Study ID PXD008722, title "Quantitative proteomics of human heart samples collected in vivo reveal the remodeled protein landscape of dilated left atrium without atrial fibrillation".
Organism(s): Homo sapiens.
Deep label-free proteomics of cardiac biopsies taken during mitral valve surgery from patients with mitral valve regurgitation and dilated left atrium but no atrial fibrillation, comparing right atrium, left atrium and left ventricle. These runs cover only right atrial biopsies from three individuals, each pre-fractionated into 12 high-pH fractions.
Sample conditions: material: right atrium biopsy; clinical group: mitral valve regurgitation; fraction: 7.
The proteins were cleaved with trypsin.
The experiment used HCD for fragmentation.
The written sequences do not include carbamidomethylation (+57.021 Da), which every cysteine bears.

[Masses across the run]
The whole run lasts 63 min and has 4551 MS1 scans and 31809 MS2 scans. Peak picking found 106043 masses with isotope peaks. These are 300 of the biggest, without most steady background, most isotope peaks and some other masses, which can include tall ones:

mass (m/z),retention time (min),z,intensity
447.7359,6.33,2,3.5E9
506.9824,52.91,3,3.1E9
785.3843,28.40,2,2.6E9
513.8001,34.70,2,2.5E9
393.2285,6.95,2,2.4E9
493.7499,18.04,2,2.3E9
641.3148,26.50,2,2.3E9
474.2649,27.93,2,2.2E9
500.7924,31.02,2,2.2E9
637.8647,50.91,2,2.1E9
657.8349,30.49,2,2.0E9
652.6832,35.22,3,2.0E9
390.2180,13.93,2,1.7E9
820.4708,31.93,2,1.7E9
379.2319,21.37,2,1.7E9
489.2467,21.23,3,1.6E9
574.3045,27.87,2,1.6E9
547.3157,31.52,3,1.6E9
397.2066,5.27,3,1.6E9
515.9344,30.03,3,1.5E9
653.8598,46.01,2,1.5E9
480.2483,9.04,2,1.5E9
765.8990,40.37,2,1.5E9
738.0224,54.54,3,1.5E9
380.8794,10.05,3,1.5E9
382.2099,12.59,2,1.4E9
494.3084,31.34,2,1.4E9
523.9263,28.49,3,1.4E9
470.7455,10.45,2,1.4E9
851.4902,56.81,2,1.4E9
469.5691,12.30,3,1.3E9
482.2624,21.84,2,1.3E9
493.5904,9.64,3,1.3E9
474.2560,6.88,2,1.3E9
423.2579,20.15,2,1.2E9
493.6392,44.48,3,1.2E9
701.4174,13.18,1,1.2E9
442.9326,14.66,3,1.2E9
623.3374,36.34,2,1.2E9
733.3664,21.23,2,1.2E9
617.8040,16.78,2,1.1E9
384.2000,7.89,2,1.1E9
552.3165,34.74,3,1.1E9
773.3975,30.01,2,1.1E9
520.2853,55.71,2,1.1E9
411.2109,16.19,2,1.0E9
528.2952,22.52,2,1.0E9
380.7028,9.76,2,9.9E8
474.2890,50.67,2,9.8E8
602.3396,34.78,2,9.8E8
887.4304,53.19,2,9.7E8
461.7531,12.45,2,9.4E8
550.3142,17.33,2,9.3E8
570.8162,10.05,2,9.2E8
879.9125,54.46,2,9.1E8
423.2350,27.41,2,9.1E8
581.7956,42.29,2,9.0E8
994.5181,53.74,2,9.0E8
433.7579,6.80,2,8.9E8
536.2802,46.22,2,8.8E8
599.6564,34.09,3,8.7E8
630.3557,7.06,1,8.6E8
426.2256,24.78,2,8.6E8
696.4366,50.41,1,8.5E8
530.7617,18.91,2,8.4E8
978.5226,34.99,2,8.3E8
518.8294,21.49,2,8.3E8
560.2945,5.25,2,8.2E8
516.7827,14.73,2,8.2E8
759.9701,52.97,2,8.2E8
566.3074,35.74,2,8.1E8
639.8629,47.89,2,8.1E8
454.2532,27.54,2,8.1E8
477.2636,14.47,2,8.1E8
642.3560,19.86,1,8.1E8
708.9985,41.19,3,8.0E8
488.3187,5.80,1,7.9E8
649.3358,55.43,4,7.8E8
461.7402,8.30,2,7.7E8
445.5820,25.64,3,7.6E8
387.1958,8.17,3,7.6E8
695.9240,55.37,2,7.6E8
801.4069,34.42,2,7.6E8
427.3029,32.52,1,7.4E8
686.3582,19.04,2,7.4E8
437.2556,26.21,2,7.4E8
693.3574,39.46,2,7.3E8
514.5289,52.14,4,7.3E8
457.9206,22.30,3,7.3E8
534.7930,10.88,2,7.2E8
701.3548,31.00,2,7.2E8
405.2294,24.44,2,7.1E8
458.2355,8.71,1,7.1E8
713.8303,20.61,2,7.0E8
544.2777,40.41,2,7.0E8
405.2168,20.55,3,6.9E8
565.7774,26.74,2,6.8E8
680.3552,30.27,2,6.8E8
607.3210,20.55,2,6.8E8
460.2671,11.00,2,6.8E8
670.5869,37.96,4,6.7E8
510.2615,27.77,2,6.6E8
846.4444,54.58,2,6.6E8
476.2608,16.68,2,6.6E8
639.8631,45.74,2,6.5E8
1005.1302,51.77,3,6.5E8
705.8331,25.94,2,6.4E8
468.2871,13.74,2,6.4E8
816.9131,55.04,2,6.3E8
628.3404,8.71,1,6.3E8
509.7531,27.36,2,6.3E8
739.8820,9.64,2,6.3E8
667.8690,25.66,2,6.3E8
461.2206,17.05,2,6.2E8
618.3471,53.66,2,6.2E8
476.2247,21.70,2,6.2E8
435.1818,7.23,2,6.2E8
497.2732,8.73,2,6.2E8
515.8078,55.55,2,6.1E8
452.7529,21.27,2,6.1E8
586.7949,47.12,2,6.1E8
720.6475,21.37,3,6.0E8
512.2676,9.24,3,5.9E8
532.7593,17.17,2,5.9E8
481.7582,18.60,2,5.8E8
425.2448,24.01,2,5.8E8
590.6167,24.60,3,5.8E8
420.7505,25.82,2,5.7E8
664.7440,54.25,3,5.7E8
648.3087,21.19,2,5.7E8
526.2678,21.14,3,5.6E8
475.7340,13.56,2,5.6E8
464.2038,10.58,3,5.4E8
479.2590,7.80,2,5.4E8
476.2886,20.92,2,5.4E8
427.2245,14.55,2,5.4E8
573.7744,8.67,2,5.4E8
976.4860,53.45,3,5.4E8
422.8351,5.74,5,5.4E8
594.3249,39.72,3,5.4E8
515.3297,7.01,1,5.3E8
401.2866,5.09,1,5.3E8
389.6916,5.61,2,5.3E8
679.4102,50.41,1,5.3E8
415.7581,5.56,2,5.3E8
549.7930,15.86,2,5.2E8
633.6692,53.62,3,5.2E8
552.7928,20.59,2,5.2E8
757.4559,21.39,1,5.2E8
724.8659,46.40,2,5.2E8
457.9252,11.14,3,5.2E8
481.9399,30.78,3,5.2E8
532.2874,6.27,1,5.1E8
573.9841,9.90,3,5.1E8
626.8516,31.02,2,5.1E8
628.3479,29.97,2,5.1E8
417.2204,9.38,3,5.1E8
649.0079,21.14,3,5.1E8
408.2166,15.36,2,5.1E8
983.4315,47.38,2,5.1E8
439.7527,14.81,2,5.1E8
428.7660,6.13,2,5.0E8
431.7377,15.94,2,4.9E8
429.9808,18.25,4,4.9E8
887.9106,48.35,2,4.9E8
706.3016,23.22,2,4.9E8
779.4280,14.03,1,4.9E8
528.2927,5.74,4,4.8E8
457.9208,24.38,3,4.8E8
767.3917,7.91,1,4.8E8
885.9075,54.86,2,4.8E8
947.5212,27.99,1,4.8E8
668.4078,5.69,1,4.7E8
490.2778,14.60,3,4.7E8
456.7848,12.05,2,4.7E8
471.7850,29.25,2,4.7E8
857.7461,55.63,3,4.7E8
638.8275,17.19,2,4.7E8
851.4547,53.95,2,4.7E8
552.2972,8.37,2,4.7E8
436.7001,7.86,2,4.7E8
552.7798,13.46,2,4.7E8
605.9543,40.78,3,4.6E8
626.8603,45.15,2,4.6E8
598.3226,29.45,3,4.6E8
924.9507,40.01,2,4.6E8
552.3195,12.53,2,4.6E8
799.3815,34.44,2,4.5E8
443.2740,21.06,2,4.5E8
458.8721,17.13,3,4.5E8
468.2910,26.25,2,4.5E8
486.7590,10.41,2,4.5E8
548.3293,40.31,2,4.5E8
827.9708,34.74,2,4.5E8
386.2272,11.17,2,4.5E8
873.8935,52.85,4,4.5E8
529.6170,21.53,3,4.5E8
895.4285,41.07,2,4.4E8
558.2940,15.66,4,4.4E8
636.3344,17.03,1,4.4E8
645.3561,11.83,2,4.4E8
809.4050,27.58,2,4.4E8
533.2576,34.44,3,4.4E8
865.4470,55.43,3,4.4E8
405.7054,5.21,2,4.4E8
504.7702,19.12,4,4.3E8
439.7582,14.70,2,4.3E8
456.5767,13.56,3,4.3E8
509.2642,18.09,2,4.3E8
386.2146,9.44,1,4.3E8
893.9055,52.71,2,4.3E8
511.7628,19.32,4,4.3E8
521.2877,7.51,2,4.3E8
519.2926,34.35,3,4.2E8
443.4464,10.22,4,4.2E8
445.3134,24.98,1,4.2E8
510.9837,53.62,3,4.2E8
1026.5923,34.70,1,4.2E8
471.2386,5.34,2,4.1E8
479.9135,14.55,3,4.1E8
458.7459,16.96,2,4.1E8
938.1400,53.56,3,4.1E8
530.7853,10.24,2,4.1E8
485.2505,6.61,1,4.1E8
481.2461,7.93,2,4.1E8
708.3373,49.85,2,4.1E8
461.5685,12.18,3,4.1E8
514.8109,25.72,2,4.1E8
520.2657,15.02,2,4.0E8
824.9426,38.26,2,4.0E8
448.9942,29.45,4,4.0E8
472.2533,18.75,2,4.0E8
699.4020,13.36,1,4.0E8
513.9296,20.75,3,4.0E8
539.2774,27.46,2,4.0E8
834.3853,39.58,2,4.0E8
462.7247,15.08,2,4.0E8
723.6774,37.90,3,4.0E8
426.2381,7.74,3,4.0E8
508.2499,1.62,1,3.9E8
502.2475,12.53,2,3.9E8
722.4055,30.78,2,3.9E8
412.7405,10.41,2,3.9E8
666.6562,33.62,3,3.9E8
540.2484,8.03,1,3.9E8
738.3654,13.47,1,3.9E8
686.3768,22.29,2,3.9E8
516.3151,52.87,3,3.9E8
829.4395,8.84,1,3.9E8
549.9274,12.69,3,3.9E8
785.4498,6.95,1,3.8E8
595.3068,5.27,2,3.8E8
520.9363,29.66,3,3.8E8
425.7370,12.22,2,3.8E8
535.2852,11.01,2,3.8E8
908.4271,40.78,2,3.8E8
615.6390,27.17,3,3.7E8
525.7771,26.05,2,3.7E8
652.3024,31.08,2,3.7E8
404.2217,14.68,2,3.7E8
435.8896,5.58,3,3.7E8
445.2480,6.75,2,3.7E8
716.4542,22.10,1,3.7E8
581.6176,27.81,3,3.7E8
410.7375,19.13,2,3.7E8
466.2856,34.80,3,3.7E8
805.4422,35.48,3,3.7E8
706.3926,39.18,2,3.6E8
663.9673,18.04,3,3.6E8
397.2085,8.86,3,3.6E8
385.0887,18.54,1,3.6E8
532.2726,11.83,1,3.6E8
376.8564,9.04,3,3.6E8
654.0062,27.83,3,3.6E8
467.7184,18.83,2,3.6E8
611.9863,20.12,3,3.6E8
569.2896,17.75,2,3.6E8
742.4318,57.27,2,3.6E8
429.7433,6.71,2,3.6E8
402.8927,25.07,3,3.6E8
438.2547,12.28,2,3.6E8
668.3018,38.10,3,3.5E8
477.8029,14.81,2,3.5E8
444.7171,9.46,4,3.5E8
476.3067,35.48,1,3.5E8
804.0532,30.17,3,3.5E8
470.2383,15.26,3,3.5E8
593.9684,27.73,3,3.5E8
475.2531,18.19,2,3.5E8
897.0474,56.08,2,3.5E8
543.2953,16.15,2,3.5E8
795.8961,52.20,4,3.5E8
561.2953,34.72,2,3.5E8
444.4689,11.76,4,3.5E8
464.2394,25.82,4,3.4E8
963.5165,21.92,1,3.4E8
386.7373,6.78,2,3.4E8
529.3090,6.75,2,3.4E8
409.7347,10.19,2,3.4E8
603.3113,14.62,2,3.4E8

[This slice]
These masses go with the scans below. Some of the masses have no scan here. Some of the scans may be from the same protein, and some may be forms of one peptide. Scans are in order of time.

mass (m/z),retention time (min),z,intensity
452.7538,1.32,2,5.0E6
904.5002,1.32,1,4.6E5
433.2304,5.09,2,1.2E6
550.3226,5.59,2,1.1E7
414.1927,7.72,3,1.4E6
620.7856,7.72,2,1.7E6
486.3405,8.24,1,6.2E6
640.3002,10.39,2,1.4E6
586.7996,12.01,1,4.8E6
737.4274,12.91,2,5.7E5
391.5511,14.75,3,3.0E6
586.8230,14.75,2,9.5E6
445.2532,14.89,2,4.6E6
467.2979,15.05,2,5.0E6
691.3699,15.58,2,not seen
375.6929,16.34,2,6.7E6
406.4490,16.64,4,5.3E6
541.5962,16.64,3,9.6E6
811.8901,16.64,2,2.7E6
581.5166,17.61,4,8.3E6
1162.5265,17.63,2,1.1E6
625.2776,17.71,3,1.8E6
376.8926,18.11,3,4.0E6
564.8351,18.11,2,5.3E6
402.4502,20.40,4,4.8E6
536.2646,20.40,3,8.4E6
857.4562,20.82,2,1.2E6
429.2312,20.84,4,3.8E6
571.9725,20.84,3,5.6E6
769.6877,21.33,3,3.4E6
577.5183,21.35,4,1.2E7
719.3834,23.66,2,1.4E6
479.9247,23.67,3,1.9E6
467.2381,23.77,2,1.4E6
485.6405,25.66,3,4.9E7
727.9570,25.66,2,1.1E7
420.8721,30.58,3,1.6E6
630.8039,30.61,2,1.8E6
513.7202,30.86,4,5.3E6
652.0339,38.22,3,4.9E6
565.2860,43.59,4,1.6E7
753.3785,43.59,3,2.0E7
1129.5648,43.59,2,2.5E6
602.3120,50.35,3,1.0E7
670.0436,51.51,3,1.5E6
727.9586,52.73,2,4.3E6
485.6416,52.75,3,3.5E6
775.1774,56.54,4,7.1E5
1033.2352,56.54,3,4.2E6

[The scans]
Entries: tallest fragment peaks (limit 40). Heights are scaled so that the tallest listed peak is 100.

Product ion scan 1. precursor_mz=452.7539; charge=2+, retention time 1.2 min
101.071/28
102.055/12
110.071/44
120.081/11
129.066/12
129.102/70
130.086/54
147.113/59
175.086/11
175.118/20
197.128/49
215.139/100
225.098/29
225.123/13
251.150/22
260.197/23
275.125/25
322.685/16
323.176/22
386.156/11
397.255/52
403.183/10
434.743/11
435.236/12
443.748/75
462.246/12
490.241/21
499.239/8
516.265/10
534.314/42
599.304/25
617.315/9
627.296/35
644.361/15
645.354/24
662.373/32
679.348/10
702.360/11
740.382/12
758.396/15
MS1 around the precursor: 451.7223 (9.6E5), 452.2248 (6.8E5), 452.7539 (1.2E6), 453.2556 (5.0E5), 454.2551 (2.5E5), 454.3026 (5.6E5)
Sequence: EIQHHLK (confidence 95%)
What each peak is: 101.071 [imm Q], 102.055 [a1], 110.071 [imm H], 129.102 [y1-H2O], 130.086 [y1-NH3], 147.113 [y1], 215.139 [a2], 225.123 [b2-H2O], 251.150 [HL internal], 260.197 [y2], 275.125 [HH internal], 323.176 [y5-NH3++], 397.255 [y3], 403.183 [QHH internal], 443.748 [precursor-H2O++], 490.241 [b4-H2O], 516.265 [IQHH internal], 534.314 [y4], 627.296 [b5-H2O], 662.373 [y5], 740.382 [b6-H2O], 758.396 [b6]

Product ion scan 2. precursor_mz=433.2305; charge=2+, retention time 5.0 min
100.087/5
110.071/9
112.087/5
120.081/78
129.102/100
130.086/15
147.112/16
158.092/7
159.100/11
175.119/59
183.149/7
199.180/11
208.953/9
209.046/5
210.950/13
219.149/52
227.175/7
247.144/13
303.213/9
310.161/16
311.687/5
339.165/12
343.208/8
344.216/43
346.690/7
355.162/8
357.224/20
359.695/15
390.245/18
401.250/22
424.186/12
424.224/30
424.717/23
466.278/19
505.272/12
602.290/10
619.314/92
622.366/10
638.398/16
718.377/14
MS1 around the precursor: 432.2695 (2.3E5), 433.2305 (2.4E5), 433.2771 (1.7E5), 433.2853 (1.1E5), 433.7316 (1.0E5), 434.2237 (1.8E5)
Sequence: FVNDKSR (confidence 98%)
What each peak is: 112.087 [imm R-NH3], 120.081 [imm F], 158.092 [y1-NH3], 175.119 [y1], 219.149 [a2], 247.144 [b2], 310.161 [y5++], 359.695 [y6++], 390.245 [y3], 424.224 [precursor-H2O++], 424.717 [precursor-NH3++], 505.272 [y4], 602.290 [y5-NH3], 619.314 [y5], 718.377 [y6]

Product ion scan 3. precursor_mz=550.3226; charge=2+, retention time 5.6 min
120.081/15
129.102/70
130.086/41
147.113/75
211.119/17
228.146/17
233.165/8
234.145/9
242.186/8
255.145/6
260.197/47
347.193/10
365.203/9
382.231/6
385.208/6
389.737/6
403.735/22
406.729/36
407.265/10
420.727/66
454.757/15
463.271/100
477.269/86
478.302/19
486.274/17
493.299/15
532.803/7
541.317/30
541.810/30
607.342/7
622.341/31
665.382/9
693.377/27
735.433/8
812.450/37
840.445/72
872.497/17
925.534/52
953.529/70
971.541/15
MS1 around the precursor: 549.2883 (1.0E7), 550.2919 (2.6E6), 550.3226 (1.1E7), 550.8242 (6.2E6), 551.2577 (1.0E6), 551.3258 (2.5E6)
Sequence: ARHKEAFLK (confidence 99%)
What each peak is: 120.081 [imm F], 129.102 [y1-H2O], 130.086 [y1-NH3], 147.113 [y1], 211.119 [b2-NH3], 228.146 [b2], 242.186 [y2-H2O], 260.197 [y2], 347.193 [b6++], 365.203 [b3], 407.265 [y3], 420.727 [b7++], 477.269 [b8++], 478.302 [y4], 493.299 [b4], 541.317 [precursor-H2O++], 541.810 [precursor-NH3++], 607.342 [y5], 622.341 [b5], 665.382 [a6], 693.377 [b6], 735.433 [y6], 812.450 [a7], 840.445 [b7], 872.497 [y7], 925.534 [a8], 953.529 [b8]

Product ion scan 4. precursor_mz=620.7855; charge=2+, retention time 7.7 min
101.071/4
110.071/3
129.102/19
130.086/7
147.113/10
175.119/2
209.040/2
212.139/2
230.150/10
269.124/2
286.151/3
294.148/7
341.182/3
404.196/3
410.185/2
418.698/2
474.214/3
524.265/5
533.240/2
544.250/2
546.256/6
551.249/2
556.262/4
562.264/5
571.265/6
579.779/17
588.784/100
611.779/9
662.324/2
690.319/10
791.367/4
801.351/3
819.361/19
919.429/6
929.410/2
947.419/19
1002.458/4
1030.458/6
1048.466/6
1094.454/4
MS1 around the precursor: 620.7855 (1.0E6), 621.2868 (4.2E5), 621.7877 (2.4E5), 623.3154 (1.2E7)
Sequence: EREFQEQM(ox)K (confidence 99%)
What each peak is: 101.071 [imm Q], 129.102 [y1-H2O], 130.086 [y1-NH3], 147.113 [y1], 230.150 [y2-CH4SO], 269.124 [b2-NH3], 286.151 [b2], 294.148 [y2], 404.196 [y3-H2O], 410.185 [b6++], 474.214 [b7++], 524.265 [y8-CH4SO++], 533.240 [y4-H2O], 544.250 [b4-H2O], 551.249 [y4], 556.262 [y8++], 562.264 [b4], 588.784 [precursor-CH4SO++], 611.779 [precursor-H2O++], 662.324 [a5], 690.319 [b5], 791.367 [a6], 801.351 [b6-H2O], 819.361 [b6], 919.429 [a7], 929.410 [b7-H2O], 947.419 [b7], 1030.458 [b8-CH4SO], 1094.454 [b8]

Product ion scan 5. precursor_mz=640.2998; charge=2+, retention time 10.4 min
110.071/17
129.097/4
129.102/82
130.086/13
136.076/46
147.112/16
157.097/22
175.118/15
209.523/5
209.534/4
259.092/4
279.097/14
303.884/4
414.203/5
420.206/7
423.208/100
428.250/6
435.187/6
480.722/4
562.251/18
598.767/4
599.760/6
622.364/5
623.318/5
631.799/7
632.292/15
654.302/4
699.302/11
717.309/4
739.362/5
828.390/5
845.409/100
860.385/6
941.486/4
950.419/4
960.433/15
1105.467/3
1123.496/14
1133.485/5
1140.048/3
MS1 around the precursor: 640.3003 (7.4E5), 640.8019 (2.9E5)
Sequence: GVYDPGRDGSEK (confidence 90%)
What each peak is: 129.102 [a2], 130.086 [y1-NH3], 136.076 [imm Y], 147.112 [y1], 157.097 [b2], 279.097 [YD internal], 414.203 [y8-H2O++], 420.206 [y4], 423.208 [y8++], 435.187 [b4], 480.722 [y9++], 562.251 [y10++], 828.390 [y8-NH3], 845.409 [y8], 860.385 [b8], 960.433 [y9], 1123.496 [y10], 1133.485 [b11]

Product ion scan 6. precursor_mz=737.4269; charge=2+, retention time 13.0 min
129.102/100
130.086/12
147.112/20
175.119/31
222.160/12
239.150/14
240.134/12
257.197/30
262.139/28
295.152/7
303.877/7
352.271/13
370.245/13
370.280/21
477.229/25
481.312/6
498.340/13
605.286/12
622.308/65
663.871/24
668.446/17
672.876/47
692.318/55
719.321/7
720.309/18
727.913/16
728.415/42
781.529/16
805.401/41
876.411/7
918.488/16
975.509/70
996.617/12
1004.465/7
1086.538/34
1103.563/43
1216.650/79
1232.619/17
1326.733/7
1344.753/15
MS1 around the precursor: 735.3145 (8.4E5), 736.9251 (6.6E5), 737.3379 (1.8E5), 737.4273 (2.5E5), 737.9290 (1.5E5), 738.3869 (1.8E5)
Sequence: KKLQGILSQSQDK at M+1 (confidence 99%)
What each peak is: 129.102 [y1-H2O], 130.086 [y1-NH3], 147.112 [y1], 257.197 [b2], 262.139 [y2], 352.271 [b3-H2O], 370.245 [KLQ internal], 370.280 [b3], 477.229 [y4], 481.312 [b4-NH3], 498.340 [b4], 605.286 [y5], 663.871 [b12++], 668.446 [b6], 672.876 [y12++], 692.318 [y6], 727.913 [precursor-H2O++], 728.415 [precursor-NH3++], 781.529 [b7], 805.401 [y7], 918.488 [y8], 975.509 [y9], 996.617 [b9], 1086.538 [y10-NH3], 1103.563 [y10], 1216.650 [y11], 1326.733 [b12], 1344.753 [y12]

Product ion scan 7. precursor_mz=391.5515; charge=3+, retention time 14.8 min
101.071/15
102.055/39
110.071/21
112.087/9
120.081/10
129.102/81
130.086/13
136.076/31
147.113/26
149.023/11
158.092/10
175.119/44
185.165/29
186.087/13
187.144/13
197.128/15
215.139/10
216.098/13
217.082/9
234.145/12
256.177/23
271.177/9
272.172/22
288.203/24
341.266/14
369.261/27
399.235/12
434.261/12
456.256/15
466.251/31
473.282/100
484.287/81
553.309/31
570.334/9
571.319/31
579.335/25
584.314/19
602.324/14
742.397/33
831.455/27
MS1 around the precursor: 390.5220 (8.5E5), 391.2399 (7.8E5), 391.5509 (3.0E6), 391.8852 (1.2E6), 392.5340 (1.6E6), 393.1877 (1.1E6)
Sequence: RVLDSEGQLR (confidence 99%)
What each peak is: 101.071 [imm Q], 102.055 [imm E], 112.087 [imm R-NH3], 120.081 [b2-NH3++], 158.092 [y1-NH3], 175.119 [y1], 186.087 [GQ internal], 217.082 [SE internal], 256.177 [b2], 271.177 [y2-NH3], 288.203 [y2], 341.266 [a3], 369.261 [b3], 399.235 [y3-NH3], 456.256 [y4-NH3], 473.282 [y4], 484.287 [b4], 553.309 [b5-H2O], 571.319 [b5], 584.314 [y5-H2O], 602.324 [y5]

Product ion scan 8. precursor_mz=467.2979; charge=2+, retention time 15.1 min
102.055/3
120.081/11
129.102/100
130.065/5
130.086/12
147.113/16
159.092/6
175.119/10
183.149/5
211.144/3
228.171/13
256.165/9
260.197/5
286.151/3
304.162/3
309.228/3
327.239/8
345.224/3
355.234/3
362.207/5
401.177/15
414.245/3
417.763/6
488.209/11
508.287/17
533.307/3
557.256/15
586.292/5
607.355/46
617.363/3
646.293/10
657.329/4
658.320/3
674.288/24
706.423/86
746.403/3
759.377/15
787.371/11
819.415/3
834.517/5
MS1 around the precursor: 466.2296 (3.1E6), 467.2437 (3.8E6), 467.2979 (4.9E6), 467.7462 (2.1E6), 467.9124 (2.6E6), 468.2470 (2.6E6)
Sequence: VKVVYVAR (confidence 99%)
What each peak is: 175.119 [y1], 211.144 [b2-NH3], 228.171 [b2], 309.228 [b3-H2O], 327.239 [b3], 345.224 [y3], 362.207 [VVY internal], 417.763 [y7++], 508.287 [y4], 607.355 [y5], 706.423 [y6], 834.517 [y7]

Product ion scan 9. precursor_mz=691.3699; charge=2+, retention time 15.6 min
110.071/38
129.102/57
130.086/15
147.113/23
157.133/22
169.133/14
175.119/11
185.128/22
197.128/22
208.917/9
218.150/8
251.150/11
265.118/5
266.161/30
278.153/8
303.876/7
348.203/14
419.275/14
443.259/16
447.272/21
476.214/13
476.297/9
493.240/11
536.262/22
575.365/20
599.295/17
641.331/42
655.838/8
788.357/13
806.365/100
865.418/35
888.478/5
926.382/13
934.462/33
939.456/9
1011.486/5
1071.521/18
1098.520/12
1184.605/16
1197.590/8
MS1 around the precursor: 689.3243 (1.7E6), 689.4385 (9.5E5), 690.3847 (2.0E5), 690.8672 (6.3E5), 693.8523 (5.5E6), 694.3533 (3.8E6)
Sequence: unknown

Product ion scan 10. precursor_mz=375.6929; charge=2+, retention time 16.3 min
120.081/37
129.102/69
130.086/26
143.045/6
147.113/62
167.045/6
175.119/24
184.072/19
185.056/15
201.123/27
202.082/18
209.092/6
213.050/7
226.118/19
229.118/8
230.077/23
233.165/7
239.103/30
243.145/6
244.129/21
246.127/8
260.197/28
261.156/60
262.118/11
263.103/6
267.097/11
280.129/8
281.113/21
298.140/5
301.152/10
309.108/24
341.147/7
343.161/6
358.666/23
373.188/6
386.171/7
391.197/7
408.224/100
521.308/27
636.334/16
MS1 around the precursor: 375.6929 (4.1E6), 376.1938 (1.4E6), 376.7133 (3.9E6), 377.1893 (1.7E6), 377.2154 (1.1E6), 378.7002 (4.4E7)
Sequence: unknown

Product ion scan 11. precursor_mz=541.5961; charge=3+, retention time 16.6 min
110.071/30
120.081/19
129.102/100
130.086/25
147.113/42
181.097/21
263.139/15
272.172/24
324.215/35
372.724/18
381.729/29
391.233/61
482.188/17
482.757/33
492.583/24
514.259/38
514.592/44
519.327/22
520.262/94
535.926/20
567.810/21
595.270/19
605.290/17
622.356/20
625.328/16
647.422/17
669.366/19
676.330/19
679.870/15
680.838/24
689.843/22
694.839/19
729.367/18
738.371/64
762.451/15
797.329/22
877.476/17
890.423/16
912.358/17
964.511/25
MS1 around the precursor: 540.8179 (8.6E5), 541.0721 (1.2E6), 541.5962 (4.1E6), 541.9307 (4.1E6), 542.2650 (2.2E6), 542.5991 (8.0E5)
Sequence: M(ox)PEDGLSDDKKPFK (confidence 99%)
What each peak is: 120.081 [imm F], 129.102 [y1-H2O], 130.086 [y1-NH3], 147.113 [y1], 181.097 [b2-CH4SO], 324.215 [y5++], 372.724 [y6-H2O++], 381.729 [y6++], 391.233 [y3], 482.188 [b5-CH4SO], 482.757 [y8++], 492.583 [y13+++], 519.327 [y4], 520.262 [precursor-CH4SO+++], 567.810 [y10++], 595.270 [b6-CH4SO], 625.328 [y11++], 647.422 [y5], 680.838 [y12-H2O++], 689.843 [y12++], 729.367 [y13-H2O++], 738.371 [y13++], 762.451 [y6], 797.329 [b8-CH4SO], 877.476 [y7], 912.358 [b9-CH4SO], 964.511 [y8]

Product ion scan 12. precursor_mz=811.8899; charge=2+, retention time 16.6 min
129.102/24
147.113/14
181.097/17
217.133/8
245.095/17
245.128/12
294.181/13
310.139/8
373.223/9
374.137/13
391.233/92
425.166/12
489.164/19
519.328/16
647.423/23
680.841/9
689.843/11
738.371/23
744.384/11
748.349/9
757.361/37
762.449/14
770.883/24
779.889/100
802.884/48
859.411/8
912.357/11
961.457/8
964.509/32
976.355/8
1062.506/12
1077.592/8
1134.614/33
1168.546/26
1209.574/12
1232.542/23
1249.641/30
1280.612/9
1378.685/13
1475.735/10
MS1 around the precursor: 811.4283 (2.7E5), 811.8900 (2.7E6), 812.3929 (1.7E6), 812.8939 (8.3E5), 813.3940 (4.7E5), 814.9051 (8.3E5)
The same neutral mass as scan 11, in a different charge state and at about the same time. Shared peaks include that scan's y1, y3, y4, y5, y6, y8, y12++ and y13++.
Sequence: M(ox)PEDGLSDDKKPFK (confidence 99%)
What each peak is: 129.102 [y1-H2O], 147.113 [y1], 181.097 [b2-CH4SO], 217.133 [PF-CO internal], 245.095 [b2], 245.128 [PF internal], 294.181 [y2], 310.139 [b3-CH4SO], 373.223 [y3-H2O], 374.137 [b3], 391.233 [y3], 425.166 [b4-CH4SO], 489.164 [b4], 519.328 [y4], 647.423 [y5], 680.841 [y12-H2O++], 689.843 [y12++], 738.371 [y13++], 762.449 [y6], 779.889 [precursor-CH4SO++], 802.884 [precursor-H2O++], 912.357 [b9-CH4SO], 964.509 [y8], 976.355 [b9], 1077.592 [y9], 1134.614 [y10], 1168.546 [b11-CH4SO], 1232.542 [b11], 1249.641 [y11], 1378.685 [y12], 1475.735 [y13]

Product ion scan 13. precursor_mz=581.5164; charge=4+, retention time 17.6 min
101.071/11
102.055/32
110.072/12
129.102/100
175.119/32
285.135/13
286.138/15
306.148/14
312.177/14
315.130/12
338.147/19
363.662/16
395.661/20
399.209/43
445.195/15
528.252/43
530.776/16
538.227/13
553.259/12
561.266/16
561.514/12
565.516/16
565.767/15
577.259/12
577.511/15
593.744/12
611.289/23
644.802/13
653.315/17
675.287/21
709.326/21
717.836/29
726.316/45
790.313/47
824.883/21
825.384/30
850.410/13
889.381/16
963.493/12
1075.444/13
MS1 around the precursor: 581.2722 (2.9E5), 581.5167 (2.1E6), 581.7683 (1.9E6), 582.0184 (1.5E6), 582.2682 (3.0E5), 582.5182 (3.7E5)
Sequence: KLCFKENAEQGEVDM(ox)ESHR (confidence 99%)
What each peak is: 101.071 [imm Q], 102.055 [imm E], 110.072 [imm H], 175.119 [y1], 286.138 [GEV internal], 306.148 [y5-CH4SO++], 312.177 [y2], 315.130 [ENA internal], 338.147 [y5++], 363.662 [y6-CH4SO++], 395.661 [y6++], 399.209 [y3], 445.195 [y7++], 528.252 [y4], 538.227 [y9++], 565.516 [precursor-CH4SO++++], 565.767 [precursor-CH4SO++++ M+1], 577.259 [precursor-NH3++++], 577.511 [precursor-NH3++++ M+1], 593.744 [y10-NH3++], 611.289 [y5-CH4SO], 644.802 [b11-NH3++], 653.315 [b11++], 675.287 [y5], 709.326 [b12-NH3++], 717.836 [b12++], 726.316 [y6-CH4SO], 790.313 [y6], 824.883 [b14++], 825.384 [y7-CH4SO], 889.381 [y7], 1075.444 [y9]

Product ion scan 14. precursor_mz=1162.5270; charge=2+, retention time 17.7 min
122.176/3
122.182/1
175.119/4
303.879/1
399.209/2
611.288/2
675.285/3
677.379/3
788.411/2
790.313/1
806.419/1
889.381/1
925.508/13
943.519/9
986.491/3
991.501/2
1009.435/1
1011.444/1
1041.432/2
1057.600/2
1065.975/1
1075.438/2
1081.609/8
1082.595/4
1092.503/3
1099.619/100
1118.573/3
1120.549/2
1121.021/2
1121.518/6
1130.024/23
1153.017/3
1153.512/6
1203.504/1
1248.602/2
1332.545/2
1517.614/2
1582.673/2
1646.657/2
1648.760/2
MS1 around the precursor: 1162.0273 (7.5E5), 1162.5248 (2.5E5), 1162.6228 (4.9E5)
Sequence: KLCFKENAEQGEVDM(ox)ESHR at M+1 (confidence 99%)
What each peak is: 175.119 [y1], 399.209 [y3], 611.288 [y5-CH4SO], 675.285 [y5], 677.379 [b5], 788.411 [b6-H2O], 790.313 [y6], 806.419 [b6], 889.381 [y7], 991.501 [b8], 1009.435 [y17-CH4SO++], 1011.444 [y9-CH4SO], 1041.432 [y17++], 1075.438 [y9], 1120.549 [b9], 1130.024 [precursor-CH4SO++], 1153.017 [precursor-H2O++], 1153.512 [precursor-NH3++], 1203.504 [y10], 1248.602 [b10], 1332.545 [y11], 1517.614 [y13], 1582.673 [y14-CH4SO], 1646.657 [y14], 1648.760 [b14]

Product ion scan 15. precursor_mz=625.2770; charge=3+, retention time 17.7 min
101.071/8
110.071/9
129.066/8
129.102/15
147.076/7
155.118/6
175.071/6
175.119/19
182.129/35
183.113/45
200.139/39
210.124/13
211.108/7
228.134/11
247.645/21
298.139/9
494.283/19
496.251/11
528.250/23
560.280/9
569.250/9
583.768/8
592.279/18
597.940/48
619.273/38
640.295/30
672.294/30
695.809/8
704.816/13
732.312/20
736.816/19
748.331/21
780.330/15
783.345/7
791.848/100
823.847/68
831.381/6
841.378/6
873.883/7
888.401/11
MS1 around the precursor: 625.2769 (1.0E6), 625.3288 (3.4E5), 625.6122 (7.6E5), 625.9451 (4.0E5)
Sequence: QVSSECQGEM(ox)LDYRR (confidence 99%)
What each peak is: 101.071 [a1], 147.076 [SS-CO internal], 175.071 [SS internal], 175.119 [y1], 200.139 [a2], 210.124 [b2-H2O], 211.108 [b2-NH3], 228.134 [b2], 247.645 [y3++], 298.139 [b3-NH3], 494.283 [y3], 496.251 [y8-CH4SO++], 528.250 [y8++], 560.280 [y9-CH4SO++], 583.768 [y9-NH3++], 592.279 [y9++], 619.273 [precursor-H2O+++], 640.295 [y10-CH4SO++], 672.294 [y10++], 704.816 [y11-CH4SO++], 736.816 [y11++], 748.331 [y12-CH4SO++], 780.330 [y12++], 791.848 [y13-CH4SO++], 823.847 [y13++]

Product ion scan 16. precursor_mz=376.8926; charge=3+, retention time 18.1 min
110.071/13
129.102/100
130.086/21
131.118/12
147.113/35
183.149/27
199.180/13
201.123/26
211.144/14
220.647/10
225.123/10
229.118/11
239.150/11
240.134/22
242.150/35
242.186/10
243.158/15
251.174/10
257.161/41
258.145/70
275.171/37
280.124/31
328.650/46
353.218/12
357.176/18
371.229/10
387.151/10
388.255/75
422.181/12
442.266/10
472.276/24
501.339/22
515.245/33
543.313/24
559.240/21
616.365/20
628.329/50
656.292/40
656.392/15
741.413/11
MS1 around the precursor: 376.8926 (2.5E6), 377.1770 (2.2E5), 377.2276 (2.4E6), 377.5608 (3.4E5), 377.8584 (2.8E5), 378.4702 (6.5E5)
Sequence: IKEAADIIQK (confidence 99%)
What each peak is: 129.102 [y1-H2O], 130.086 [y1-NH3], 147.113 [y1], 242.186 [b2], 251.174 [y4++], 257.161 [y2-H2O], 258.145 [y2-NH3], 275.171 [y2], 353.218 [b3-H2O], 371.229 [b3], 387.151 [EAAD internal], 388.255 [y3], 442.266 [b4], 501.339 [y4], 616.365 [y5], 628.329 [b6], 741.413 [b7]

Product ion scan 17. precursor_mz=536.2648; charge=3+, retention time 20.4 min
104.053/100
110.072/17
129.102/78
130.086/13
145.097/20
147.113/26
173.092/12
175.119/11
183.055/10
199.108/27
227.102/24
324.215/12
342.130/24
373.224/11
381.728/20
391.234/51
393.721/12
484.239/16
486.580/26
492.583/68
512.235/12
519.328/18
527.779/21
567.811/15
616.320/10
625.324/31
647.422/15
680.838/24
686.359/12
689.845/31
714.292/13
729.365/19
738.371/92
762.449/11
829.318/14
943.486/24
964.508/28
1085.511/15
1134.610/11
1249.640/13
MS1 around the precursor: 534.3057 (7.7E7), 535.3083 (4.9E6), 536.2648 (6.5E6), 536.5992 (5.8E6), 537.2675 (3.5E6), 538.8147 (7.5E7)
Compared with scan 12, the neutral mass is about 15.99 Da lighter. Shared peaks include scan 12's y4, y5, y6, y8, y10, y11, y12++ and y13++.
Sequence: MPEDGLSDDKKPFK (confidence 99%)
What each peak is: 104.053 [imm M], 129.102 [y1-H2O], 130.086 [y1-NH3], 147.113 [y1], 199.108 [PE-CO internal], 227.102 [PE internal], 324.215 [y5++], 342.130 [PED internal], 373.224 [y3-H2O], 381.728 [y6++], 391.234 [y3], 492.583 [y13+++], 512.235 [PEDGL internal], 519.328 [y4], 567.811 [y10++], 616.320 [y11-H2O++], 625.324 [y11++], 647.422 [y5], 680.838 [y12-H2O++], 689.845 [y12++], 729.365 [y13-H2O++], 738.371 [y13++], 762.449 [y6], 964.508 [y8], 1134.610 [y10], 1249.640 [y11]

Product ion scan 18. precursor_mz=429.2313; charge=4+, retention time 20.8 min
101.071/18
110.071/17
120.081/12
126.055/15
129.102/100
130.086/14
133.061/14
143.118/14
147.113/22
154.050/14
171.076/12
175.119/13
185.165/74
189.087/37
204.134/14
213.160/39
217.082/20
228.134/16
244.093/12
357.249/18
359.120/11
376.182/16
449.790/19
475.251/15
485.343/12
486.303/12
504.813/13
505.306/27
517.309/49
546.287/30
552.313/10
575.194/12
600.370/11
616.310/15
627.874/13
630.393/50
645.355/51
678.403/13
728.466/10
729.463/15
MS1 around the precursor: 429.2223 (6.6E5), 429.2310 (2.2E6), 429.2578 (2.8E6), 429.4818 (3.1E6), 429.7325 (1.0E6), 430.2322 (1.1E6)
Sequence: SEDQDLQGLKDKPLK (confidence 99%)
What each peak is: 101.071 [imm Q], 129.102 [y1-H2O], 130.086 [y1-NH3], 147.113 [y1], 189.087 [a2], 217.082 [b2], 357.249 [y3], 359.120 [DQD internal], 449.790 [y8++], 485.343 [y4], 504.813 [y9-H2O++], 505.306 [y9-NH3++], 575.194 [b5], 600.370 [y5], 627.874 [y11++], 728.466 [y6]

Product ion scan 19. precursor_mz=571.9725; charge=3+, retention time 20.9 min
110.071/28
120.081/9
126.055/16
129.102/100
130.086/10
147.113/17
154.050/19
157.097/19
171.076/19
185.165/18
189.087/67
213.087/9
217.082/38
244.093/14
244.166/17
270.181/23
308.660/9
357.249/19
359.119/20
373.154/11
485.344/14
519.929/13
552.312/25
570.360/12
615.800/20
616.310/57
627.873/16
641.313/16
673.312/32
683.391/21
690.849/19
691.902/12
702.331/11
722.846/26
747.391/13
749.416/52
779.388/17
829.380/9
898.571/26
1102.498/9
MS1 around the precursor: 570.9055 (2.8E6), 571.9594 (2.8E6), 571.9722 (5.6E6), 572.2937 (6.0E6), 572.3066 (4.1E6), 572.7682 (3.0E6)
The same neutral mass as scan 18, in a different charge state and at about the same time. Recurring here: scan 18's b2, y1, y3, y4 and y11++.
Sequence: SEDQDLQGLKDKPLK (confidence 99%)
What each peak is: 129.102 [y1-H2O], 130.086 [y1-NH3], 147.113 [y1], 189.087 [a2], 217.082 [b2], 357.249 [y3], 359.119 [DQD internal], 485.344 [y4], 570.360 [y10++], 627.873 [y11++], 683.391 [y12-NH3++], 691.902 [y12++], 749.416 [y13++], 898.571 [y8]

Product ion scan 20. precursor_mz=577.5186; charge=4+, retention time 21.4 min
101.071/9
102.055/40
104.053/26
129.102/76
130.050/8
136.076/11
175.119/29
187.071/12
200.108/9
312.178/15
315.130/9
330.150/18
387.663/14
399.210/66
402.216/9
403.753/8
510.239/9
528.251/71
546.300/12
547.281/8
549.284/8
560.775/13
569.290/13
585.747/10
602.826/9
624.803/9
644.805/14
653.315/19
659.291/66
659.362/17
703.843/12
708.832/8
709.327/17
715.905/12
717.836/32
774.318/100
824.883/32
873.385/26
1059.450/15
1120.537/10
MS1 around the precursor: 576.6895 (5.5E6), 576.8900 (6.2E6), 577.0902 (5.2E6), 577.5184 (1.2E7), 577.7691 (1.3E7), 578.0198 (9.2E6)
Against scan 13, this peptide measures about 15.99 Da lighter. Shared peaks include that scan's b11++, b12++, b14++, y1, y2, y3 and y4. Shifted by that mass, divided by the ion's charge: that scan's y5 to 659.291, y5++ to 330.150, y6 to 774.318, y6++ to 387.663, y7 to 873.385.
Sequence: KLCFKENAEQGEVDMESHR (confidence 99%)
What each peak is: 101.071 [imm Q], 102.055 [imm E], 104.053 [imm M], 175.119 [y1], 187.071 [GE internal], 200.108 [y3++], 312.178 [y2], 315.130 [ENA internal], 330.150 [y5++], 387.663 [y6++], 399.210 [y3], 402.216 [b3], 510.239 [y4-H2O], 528.251 [y4], 549.284 [b4], 560.775 [b9++], 585.747 [y10-NH3++], 624.803 [b10++], 644.805 [b11-NH3++], 653.315 [b11++], 659.291 [y5], 659.362 [b5-H2O], 708.832 [b12-H2O++], 709.327 [b12-NH3++], 717.836 [b12++], 774.318 [y6], 824.883 [b14++], 873.385 [y7], 1059.450 [y9], 1120.537 [b9]

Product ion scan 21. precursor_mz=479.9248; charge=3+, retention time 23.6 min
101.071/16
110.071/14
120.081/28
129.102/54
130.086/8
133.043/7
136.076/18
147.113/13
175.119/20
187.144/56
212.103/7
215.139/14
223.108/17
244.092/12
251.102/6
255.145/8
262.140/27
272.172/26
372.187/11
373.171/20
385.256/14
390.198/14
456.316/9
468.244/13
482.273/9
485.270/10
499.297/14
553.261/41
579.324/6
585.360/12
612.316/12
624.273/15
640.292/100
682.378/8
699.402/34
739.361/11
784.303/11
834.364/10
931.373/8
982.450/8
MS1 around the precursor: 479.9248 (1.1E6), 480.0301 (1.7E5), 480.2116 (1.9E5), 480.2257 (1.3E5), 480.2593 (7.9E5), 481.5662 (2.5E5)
Sequence: TLKIENVSYQDK (confidence 99%)
What each peak is: 101.071 [imm Q], 129.102 [y1-H2O], 130.086 [y1-NH3], 136.076 [imm Y], 147.113 [y1], 187.144 [a2], 215.139 [b2], 223.108 [SY-CO internal], 244.092 [EN internal], 251.102 [SY internal], 262.140 [y2], 372.187 [y3-H2O], 373.171 [y3-NH3], 390.198 [y3], 456.316 [b4], 485.270 [KIEN internal], 553.261 [y4], 585.360 [b5], 612.316 [y10++], 640.292 [y5], 682.378 [b6-NH3], 699.402 [b6], 739.361 [y6], 982.450 [y8]

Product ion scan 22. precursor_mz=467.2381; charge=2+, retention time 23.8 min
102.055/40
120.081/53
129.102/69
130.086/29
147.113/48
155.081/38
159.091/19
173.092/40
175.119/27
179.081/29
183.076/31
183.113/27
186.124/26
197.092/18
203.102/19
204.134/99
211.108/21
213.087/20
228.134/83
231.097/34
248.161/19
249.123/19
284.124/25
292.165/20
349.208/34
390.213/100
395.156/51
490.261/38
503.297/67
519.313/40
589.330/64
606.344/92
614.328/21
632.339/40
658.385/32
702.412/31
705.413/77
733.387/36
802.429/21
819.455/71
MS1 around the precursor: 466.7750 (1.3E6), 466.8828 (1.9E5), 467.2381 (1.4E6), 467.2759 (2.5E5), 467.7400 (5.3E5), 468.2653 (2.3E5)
Sequence: EATELWGK (confidence 99%)
What each peak is: 102.055 [a1], 129.102 [y1-H2O], 130.086 [y1-NH3], 147.113 [y1], 159.091 [imm W], 173.092 [a2], 183.076 [b2-H2O], 186.124 [y2-H2O], 204.134 [y2], 284.124 [b3-H2O], 390.213 [y3], 503.297 [y4], 614.328 [y5-H2O], 632.339 [y5], 733.387 [y6]
Probable co-eluting peptide: INVSGLTTK, 2+, precursor 466.77. Ions: 228.134 [b2], 248.161 [y2], 349.208 [y3], 519.313 [y5], 606.344 [y6], 705.413 [y7], 819.455 [y8]

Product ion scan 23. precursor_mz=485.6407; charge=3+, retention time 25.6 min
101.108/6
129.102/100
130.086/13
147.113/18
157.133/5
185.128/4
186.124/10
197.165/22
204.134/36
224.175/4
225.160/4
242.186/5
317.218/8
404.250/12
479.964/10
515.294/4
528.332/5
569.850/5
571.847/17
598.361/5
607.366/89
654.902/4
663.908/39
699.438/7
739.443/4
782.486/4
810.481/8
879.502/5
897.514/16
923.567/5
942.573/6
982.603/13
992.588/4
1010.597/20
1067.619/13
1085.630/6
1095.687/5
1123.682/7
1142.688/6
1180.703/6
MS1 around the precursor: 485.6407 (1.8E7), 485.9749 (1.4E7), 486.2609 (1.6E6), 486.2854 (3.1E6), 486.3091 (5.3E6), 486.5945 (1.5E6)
Sequence: KIASLSRPVVSLGK (confidence 99%)
What each peak is: 101.108 [a1], 129.102 [y1-H2O], 130.086 [y1-NH3], 147.113 [y1], 157.133 [IA-CO internal], 185.128 [IA internal], 186.124 [y2-H2O], 204.134 [y2], 224.175 [b2-H2O], 225.160 [b2-NH3], 242.186 [b2], 317.218 [y3], 404.250 [y4], 479.964 [precursor-NH3+++], 528.332 [y10++], 569.850 [b11++], 571.847 [y11++], 598.361 [y12-H2O++], 607.366 [y12++], 654.902 [b13++], 663.908 [y13++], 699.438 [y7], 739.443 [b7-NH3], 942.573 [y9], 1142.688 [y11]

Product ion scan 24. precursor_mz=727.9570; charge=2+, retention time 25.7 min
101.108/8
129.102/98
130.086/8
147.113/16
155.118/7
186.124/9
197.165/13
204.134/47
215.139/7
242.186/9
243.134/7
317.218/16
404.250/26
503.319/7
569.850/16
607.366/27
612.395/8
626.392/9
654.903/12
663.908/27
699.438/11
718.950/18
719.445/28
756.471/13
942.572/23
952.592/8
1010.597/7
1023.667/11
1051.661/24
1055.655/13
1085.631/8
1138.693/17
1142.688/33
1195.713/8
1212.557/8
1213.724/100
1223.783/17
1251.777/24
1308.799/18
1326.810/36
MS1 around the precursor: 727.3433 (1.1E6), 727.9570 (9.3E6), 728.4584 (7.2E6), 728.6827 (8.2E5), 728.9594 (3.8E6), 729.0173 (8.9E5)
Same neutral mass as scan 23, at another charge and at about the same time. Recurring here: scan 23's y2, y3, y4, y7, y9, y11, y12++ and y13++.
Sequence: KIASLSRPVVSLGK (confidence 99%)
What each peak is: 101.108 [a1], 129.102 [y1-H2O], 130.086 [y1-NH3], 147.113 [y1], 186.124 [y2-H2O], 204.134 [y2], 242.186 [b2], 317.218 [y3], 404.250 [y4], 503.319 [y5], 569.850 [b11++], 607.366 [y12++], 626.392 [b12++], 654.903 [b13++], 663.908 [y13++], 699.438 [y7], 718.950 [precursor-H2O++], 719.445 [precursor-NH3++], 756.471 [b7], 942.572 [y9], 952.592 [b9], 1023.667 [a10], 1051.661 [b10], 1055.655 [y10], 1138.693 [b11], 1142.688 [y11], 1195.713 [y12-H2O], 1213.724 [y12], 1223.783 [a12], 1251.777 [b12], 1308.799 [b13], 1326.810 [y13]

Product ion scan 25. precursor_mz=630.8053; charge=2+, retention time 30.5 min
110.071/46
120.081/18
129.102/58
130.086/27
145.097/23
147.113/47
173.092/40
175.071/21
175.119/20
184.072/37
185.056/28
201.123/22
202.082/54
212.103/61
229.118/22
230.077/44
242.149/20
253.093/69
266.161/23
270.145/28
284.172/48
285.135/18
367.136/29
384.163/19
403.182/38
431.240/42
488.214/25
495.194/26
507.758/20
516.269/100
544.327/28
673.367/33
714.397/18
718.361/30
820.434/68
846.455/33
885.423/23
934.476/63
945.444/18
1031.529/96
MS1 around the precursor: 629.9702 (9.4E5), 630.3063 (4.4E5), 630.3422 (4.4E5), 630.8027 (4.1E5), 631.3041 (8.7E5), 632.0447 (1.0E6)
Sequence: NDPNFEIFHK (confidence 99%)
What each peak is: 110.071 [imm H], 120.081 [imm F], 129.102 [y1-H2O], 130.086 [y1-NH3], 147.113 [y1], 202.082 [a2], 212.103 [PN internal], 230.077 [b2], 266.161 [y2-H2O], 284.172 [y2], 285.135 [FH internal], 431.240 [y3], 488.214 [PNFE internal], 507.758 [y8-NH3++], 516.269 [y8++], 544.327 [y4], 673.367 [y5], 820.434 [y6], 934.476 [y7], 1031.529 [y8]

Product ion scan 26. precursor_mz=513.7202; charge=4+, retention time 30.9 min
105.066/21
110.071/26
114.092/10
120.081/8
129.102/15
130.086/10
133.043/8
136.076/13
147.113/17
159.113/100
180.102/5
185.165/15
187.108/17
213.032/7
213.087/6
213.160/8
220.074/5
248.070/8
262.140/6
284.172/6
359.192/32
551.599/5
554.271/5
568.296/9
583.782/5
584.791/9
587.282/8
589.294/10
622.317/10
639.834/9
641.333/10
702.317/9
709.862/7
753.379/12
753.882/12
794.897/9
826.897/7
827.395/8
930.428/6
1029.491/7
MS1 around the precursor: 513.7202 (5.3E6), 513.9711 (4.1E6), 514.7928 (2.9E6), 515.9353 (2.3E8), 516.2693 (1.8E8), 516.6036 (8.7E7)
Sequence: SCCDYSLHVDISEW(ox)HK (confidence 40%)
What each peak is: 110.071 [imm H], 129.102 [y1-H2O], 130.086 [y1-NH3], 133.043 [imm C(cam)], 136.076 [imm Y], 147.113 [y1], 220.074 [a2], 248.070 [b2], 284.172 [y2], 583.782 [y9++], 702.317 [y5], 930.428 [y7], 1029.491 [y8]

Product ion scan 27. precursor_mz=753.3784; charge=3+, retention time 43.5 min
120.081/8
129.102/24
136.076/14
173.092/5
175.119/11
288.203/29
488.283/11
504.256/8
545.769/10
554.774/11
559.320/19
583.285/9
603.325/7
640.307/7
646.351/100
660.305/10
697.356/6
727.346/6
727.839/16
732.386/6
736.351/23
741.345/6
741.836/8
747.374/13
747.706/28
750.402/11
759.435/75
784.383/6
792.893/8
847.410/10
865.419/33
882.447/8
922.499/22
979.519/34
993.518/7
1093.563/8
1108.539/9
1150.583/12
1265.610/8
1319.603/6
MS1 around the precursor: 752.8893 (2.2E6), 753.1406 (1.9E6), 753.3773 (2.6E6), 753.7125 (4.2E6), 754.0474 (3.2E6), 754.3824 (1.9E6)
Sequence: EAFRVFDKDGNGYISAAELR (confidence 99%)
What each peak is: 120.081 [imm F], 136.076 [imm Y], 173.092 [a2], 175.119 [y1], 288.203 [y2], 488.283 [y4], 504.256 [b4], 545.769 [b9-H2O++], 554.774 [b9++], 559.320 [y5], 583.285 [b10++], 603.325 [b5], 640.307 [b11++], 646.351 [y6], 660.305 [b12-NH3++], 697.356 [y13++], 732.386 [b6-H2O], 741.345 [b13-H2O++], 741.836 [b13-NH3++], 747.374 [precursor-H2O+++], 747.706 [precursor-NH3+++], 759.435 [y7], 847.410 [b7-H2O], 865.419 [b7], 922.499 [y8], 979.519 [y9], 993.518 [b8], 1093.563 [y10], 1108.539 [b9], 1150.583 [y11], 1265.610 [y12], 1319.603 [b12-NH3]

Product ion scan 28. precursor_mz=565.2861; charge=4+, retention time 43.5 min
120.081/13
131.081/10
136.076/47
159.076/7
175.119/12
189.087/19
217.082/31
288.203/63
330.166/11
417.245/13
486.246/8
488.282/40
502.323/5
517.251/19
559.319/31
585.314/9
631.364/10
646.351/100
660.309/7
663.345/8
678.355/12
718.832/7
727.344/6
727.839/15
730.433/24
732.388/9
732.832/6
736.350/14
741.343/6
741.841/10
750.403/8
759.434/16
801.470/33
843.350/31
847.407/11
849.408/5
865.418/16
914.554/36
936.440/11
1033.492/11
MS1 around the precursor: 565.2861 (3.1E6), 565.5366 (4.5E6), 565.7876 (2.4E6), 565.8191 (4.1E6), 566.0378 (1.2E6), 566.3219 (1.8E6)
Same neutral mass as scan 27, at another charge and at about the same time. Shared peaks include that scan's b7, y1, y2, y4, y5, y6 and y7.
Sequence: EAFRVFDKDGNGYISAAELR (confidence 90%)
What each peak is: 120.081 [imm F], 131.081 [SA-CO internal], 136.076 [imm Y], 159.076 [SA internal], 175.119 [y1], 288.203 [y2], 417.245 [y3], 486.246 [b4-H2O], 488.282 [y4], 559.319 [y5], 585.314 [b5-H2O], 646.351 [y6], 660.309 [b12-NH3++], 732.388 [b6-H2O], 741.343 [b13-H2O++], 741.841 [b13-NH3++], 759.434 [y7], 847.407 [b7-H2O], 865.418 [b7], 1033.492 [b19-H2O++]
Probable co-eluting peptide: SELAVEILEK, 2+, precursor 565.82. Ions: 217.082 [b2], 330.166 [b3], 502.323 [y4], 631.364 [y5], 730.433 [y6], 801.470 [y7], 914.554 [y8]

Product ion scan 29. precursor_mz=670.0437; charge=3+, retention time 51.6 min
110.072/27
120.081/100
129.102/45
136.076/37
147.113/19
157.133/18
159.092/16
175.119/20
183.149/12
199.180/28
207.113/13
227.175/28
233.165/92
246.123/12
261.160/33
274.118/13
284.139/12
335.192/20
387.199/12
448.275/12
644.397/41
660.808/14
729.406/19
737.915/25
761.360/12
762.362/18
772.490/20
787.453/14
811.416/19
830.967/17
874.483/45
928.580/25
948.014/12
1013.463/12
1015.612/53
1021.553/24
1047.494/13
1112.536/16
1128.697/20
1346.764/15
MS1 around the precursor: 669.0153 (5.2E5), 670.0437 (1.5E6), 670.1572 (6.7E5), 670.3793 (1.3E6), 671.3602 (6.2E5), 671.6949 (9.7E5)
Sequence: IFSSVQW(diox)LSGVKPVLSTK (confidence 90%)
What each peak is: 120.081 [imm F], 129.102 [y1-H2O], 147.113 [y1], 159.092 [y3-H2O++], 233.165 [a2], 261.160 [b2], 335.192 [y3], 448.275 [y4], 644.397 [y6], 729.406 [y13-NH3++], 737.915 [y13++], 772.490 [y7], 787.453 [y14++], 830.967 [y15++], 874.483 [y16++], 928.580 [y9], 948.014 [y17++], 1015.612 [y10], 1128.697 [y11], 1346.764 [y12]

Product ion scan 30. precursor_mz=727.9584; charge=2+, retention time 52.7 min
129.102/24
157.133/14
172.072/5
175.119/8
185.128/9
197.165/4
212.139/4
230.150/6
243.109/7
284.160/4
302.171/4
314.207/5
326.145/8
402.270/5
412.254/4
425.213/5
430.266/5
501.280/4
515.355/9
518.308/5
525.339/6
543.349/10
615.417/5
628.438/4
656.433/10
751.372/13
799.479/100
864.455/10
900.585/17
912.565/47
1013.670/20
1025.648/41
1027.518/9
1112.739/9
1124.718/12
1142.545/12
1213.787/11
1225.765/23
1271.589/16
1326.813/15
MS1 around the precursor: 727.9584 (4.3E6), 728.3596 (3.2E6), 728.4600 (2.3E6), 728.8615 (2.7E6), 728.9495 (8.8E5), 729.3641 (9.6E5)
Sequence: KTTVILPLAPFVR (confidence 99%)
What each peak is: 157.133 [LA-CO internal], 175.119 [y1], 185.128 [LA internal], 212.139 [b2-H2O], 230.150 [b2], 284.160 [TTV-H2O internal], 302.171 [TTV internal], 314.207 [TVI internal], 402.270 [a4], 412.254 [b4-H2O], 430.266 [b4], 501.280 [y4-NH3], 515.355 [a5], 518.308 [y4], 525.339 [b5-H2O], 543.349 [b5], 628.438 [a6], 656.433 [b6], 799.479 [y7], 912.565 [y8], 1025.648 [y9], 1124.718 [y10], 1225.765 [y11], 1326.813 [y12]

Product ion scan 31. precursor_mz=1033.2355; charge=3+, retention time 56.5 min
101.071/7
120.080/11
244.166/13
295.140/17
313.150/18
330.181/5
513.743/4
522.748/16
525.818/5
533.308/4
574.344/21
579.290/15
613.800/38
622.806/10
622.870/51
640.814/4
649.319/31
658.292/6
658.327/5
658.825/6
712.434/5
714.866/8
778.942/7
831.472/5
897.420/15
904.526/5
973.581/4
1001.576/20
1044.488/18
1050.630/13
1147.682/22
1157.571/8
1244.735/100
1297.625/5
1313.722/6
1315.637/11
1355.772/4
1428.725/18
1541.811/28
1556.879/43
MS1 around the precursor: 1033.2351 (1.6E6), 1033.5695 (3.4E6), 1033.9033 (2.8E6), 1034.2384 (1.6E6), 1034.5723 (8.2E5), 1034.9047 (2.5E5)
Sequence: FGHSQTPAAFLSALLPSQPPPAAVNALGLPK (confidence 90%)
What each peak is: 101.071 [imm Q], 120.080 [imm F], 244.166 [y2], 295.140 [PSQ-H2O internal], 313.150 [PSQ internal], 513.743 [b10-H2O++], 522.748 [b10++], 525.818 [y11++], 533.308 [PPPAAV internal], 574.344 [y12++], 579.290 [b11++], 613.800 [b12-H2O++], 622.806 [b12++], 622.870 [y13++], 649.319 [b13-H2O++], 658.292 [b6], 658.327 [b13++], 658.825 [b13++ M+1], 712.434 [y7], 714.866 [b14++], 778.942 [y16++], 897.420 [b9], 1044.488 [b10], 1050.630 [y11], 1147.682 [y12], 1157.571 [b11], 1244.735 [y13], 1297.625 [b13-H2O], 1315.637 [b13], 1355.772 [y14-NH3], 1428.725 [b14], 1541.811 [b15], 1556.879 [y16]

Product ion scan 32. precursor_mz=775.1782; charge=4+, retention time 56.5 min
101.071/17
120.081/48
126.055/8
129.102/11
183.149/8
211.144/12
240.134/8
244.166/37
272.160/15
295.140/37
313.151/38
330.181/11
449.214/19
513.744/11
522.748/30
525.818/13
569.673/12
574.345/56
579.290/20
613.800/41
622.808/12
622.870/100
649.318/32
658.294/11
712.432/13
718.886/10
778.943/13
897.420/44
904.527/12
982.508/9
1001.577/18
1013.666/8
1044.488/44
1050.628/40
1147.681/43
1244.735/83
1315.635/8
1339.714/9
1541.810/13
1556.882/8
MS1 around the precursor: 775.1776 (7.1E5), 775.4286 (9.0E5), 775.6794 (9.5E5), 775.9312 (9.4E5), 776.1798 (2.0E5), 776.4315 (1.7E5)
The same neutral mass as scan 31, in a different charge state and at about the same time. The peaks in common include scan 31's y11, y11++, y12, y12++, y13, y13++, y16 and y16++.
Sequence: FGHSQTPAAFLSALLPSQPPPAAVNALGLPK (confidence 90%)
What each peak is: 101.071 [imm Q], 120.081 [imm F], 129.102 [y1-H2O], 183.149 [LP-CO internal], 211.144 [LP internal], 240.134 [PAA internal], 244.166 [y2], 272.160 [LSA internal], 295.140 [PSQ-H2O internal], 313.151 [PSQ internal], 449.214 [b9++], 513.744 [b10-H2O++], 522.748 [b10++], 525.818 [y11++], 574.345 [y12++], 579.290 [b11++], 613.800 [b12-H2O++], 622.808 [b12++], 622.870 [y13++], 649.318 [b13-H2O++], 658.294 [b6], 712.432 [y7], 778.943 [y16++], 897.420 [b9], 1044.488 [b10], 1050.628 [y11], 1147.681 [y12], 1244.735 [y13], 1315.635 [b13], 1541.810 [b15], 1556.882 [y16]

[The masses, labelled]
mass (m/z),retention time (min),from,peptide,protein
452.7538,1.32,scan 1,EIQHHLK,SH3GL1 (or a close relative)
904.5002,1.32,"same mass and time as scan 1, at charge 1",EIQHHLK,SH3GL1 (or a close relative)
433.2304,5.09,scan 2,FVNDKSR,DNAJC11
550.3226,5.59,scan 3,ARHKEAFLK,DLST
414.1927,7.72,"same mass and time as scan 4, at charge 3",EREFQEQM(ox)K,GOLGA4
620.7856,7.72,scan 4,EREFQEQM(ox)K,GOLGA4
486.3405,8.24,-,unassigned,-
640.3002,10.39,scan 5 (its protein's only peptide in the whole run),GVYDPGRDGSEK,RNF11 (rests on one peptide)
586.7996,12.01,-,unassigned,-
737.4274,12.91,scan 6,KKLQGILSQSQDK at M+1,GOLGA4
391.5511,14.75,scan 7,RVLDSEGQLR,EMILIN1
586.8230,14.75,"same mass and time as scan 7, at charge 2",RVLDSEGQLR,EMILIN1
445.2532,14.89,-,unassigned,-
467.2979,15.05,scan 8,VKVVYVAR,SULT1A3 (or a close relative)
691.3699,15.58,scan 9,unassigned,-
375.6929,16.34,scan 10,unassigned,-
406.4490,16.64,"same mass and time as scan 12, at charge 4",M(ox)PEDGLSDDKKPFK,CALD1
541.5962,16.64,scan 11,M(ox)PEDGLSDDKKPFK,CALD1
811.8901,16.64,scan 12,M(ox)PEDGLSDDKKPFK,CALD1
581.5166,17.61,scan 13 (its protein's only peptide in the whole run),KLCFKENAEQGEVDM(ox)ESHR,CD99 (rests on one peptide)
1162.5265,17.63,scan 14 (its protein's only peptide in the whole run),KLCFKENAEQGEVDM(ox)ESHR at M+1,CD99 (rests on one peptide)
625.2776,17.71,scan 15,QVSSECQGEM(ox)LDYRR,GLG1
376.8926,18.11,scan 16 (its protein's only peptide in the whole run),IKEAADIIQK,EXOC5 (rests on one peptide)
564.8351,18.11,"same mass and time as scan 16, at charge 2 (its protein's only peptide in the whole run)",IKEAADIIQK,EXOC5 (rests on one peptide)
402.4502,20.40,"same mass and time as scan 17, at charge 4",MPEDGLSDDKKPFK,CALD1
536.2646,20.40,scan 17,MPEDGLSDDKKPFK,CALD1
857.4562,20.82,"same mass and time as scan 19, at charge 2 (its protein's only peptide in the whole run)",SEDQDLQGLKDKPLK,MECP2 (rests on one peptide)
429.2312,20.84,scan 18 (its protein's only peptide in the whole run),SEDQDLQGLKDKPLK,MECP2 (rests on one peptide)
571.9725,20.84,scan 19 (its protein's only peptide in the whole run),SEDQDLQGLKDKPLK,MECP2 (rests on one peptide)
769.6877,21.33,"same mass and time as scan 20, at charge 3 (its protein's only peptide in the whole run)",KLCFKENAEQGEVDMESHR,CD99 (rests on one peptide)
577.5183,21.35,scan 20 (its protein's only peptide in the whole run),KLCFKENAEQGEVDMESHR,CD99 (rests on one peptide)
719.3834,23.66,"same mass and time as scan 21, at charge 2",TLKIENVSYQDK,CHL1
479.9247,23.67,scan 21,TLKIENVSYQDK,CHL1
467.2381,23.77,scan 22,EATELWGK,SCPEP1
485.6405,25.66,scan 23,KIASLSRPVVSLGK,ECHDC3
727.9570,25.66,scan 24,KIASLSRPVVSLGK,ECHDC3
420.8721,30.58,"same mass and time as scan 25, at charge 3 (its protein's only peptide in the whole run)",NDPNFEIFHK,COL28A1 (rests on one peptide)
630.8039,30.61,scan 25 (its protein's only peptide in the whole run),NDPNFEIFHK,COL28A1 (rests on one peptide)
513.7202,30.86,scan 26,SCCDYSLHVDISEW(ox)HK (only a guess),"DPYSL2, if the peptide is right"
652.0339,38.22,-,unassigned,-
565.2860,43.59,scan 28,EAFRVFDKDGNGYISAAELR,CALM1
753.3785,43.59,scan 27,EAFRVFDKDGNGYISAAELR,CALM1
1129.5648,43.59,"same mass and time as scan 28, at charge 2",EAFRVFDKDGNGYISAAELR,CALM1
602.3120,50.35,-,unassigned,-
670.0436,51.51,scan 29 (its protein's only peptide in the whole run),IFSSVQW(diox)LSGVKPVLSTK,UBE2O (rests on one peptide)
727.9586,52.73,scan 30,KTTVILPLAPFVR,CHL1
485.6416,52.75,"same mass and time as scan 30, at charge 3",KTTVILPLAPFVR,CHL1
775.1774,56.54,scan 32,FGHSQTPAAFLSALLPSQPPPAAVNALGLPK,PALLD
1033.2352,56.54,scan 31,FGHSQTPAAFLSALLPSQPPPAAVNALGLPK,PALLD

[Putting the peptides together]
- Scans 4 and 6: 2 peptides of Golgin subfamily A member 4 (GOLGA4, Q13439). These scans cover residues 172-184 and 504-512 of its 2230 residues.
- Scans 21 and 30: 2 peptides of Neural cell adhesion molecule L1-like protein (CHL1, O00533). These scans cover residues 294-305 and 669-681 of its 1208 residues.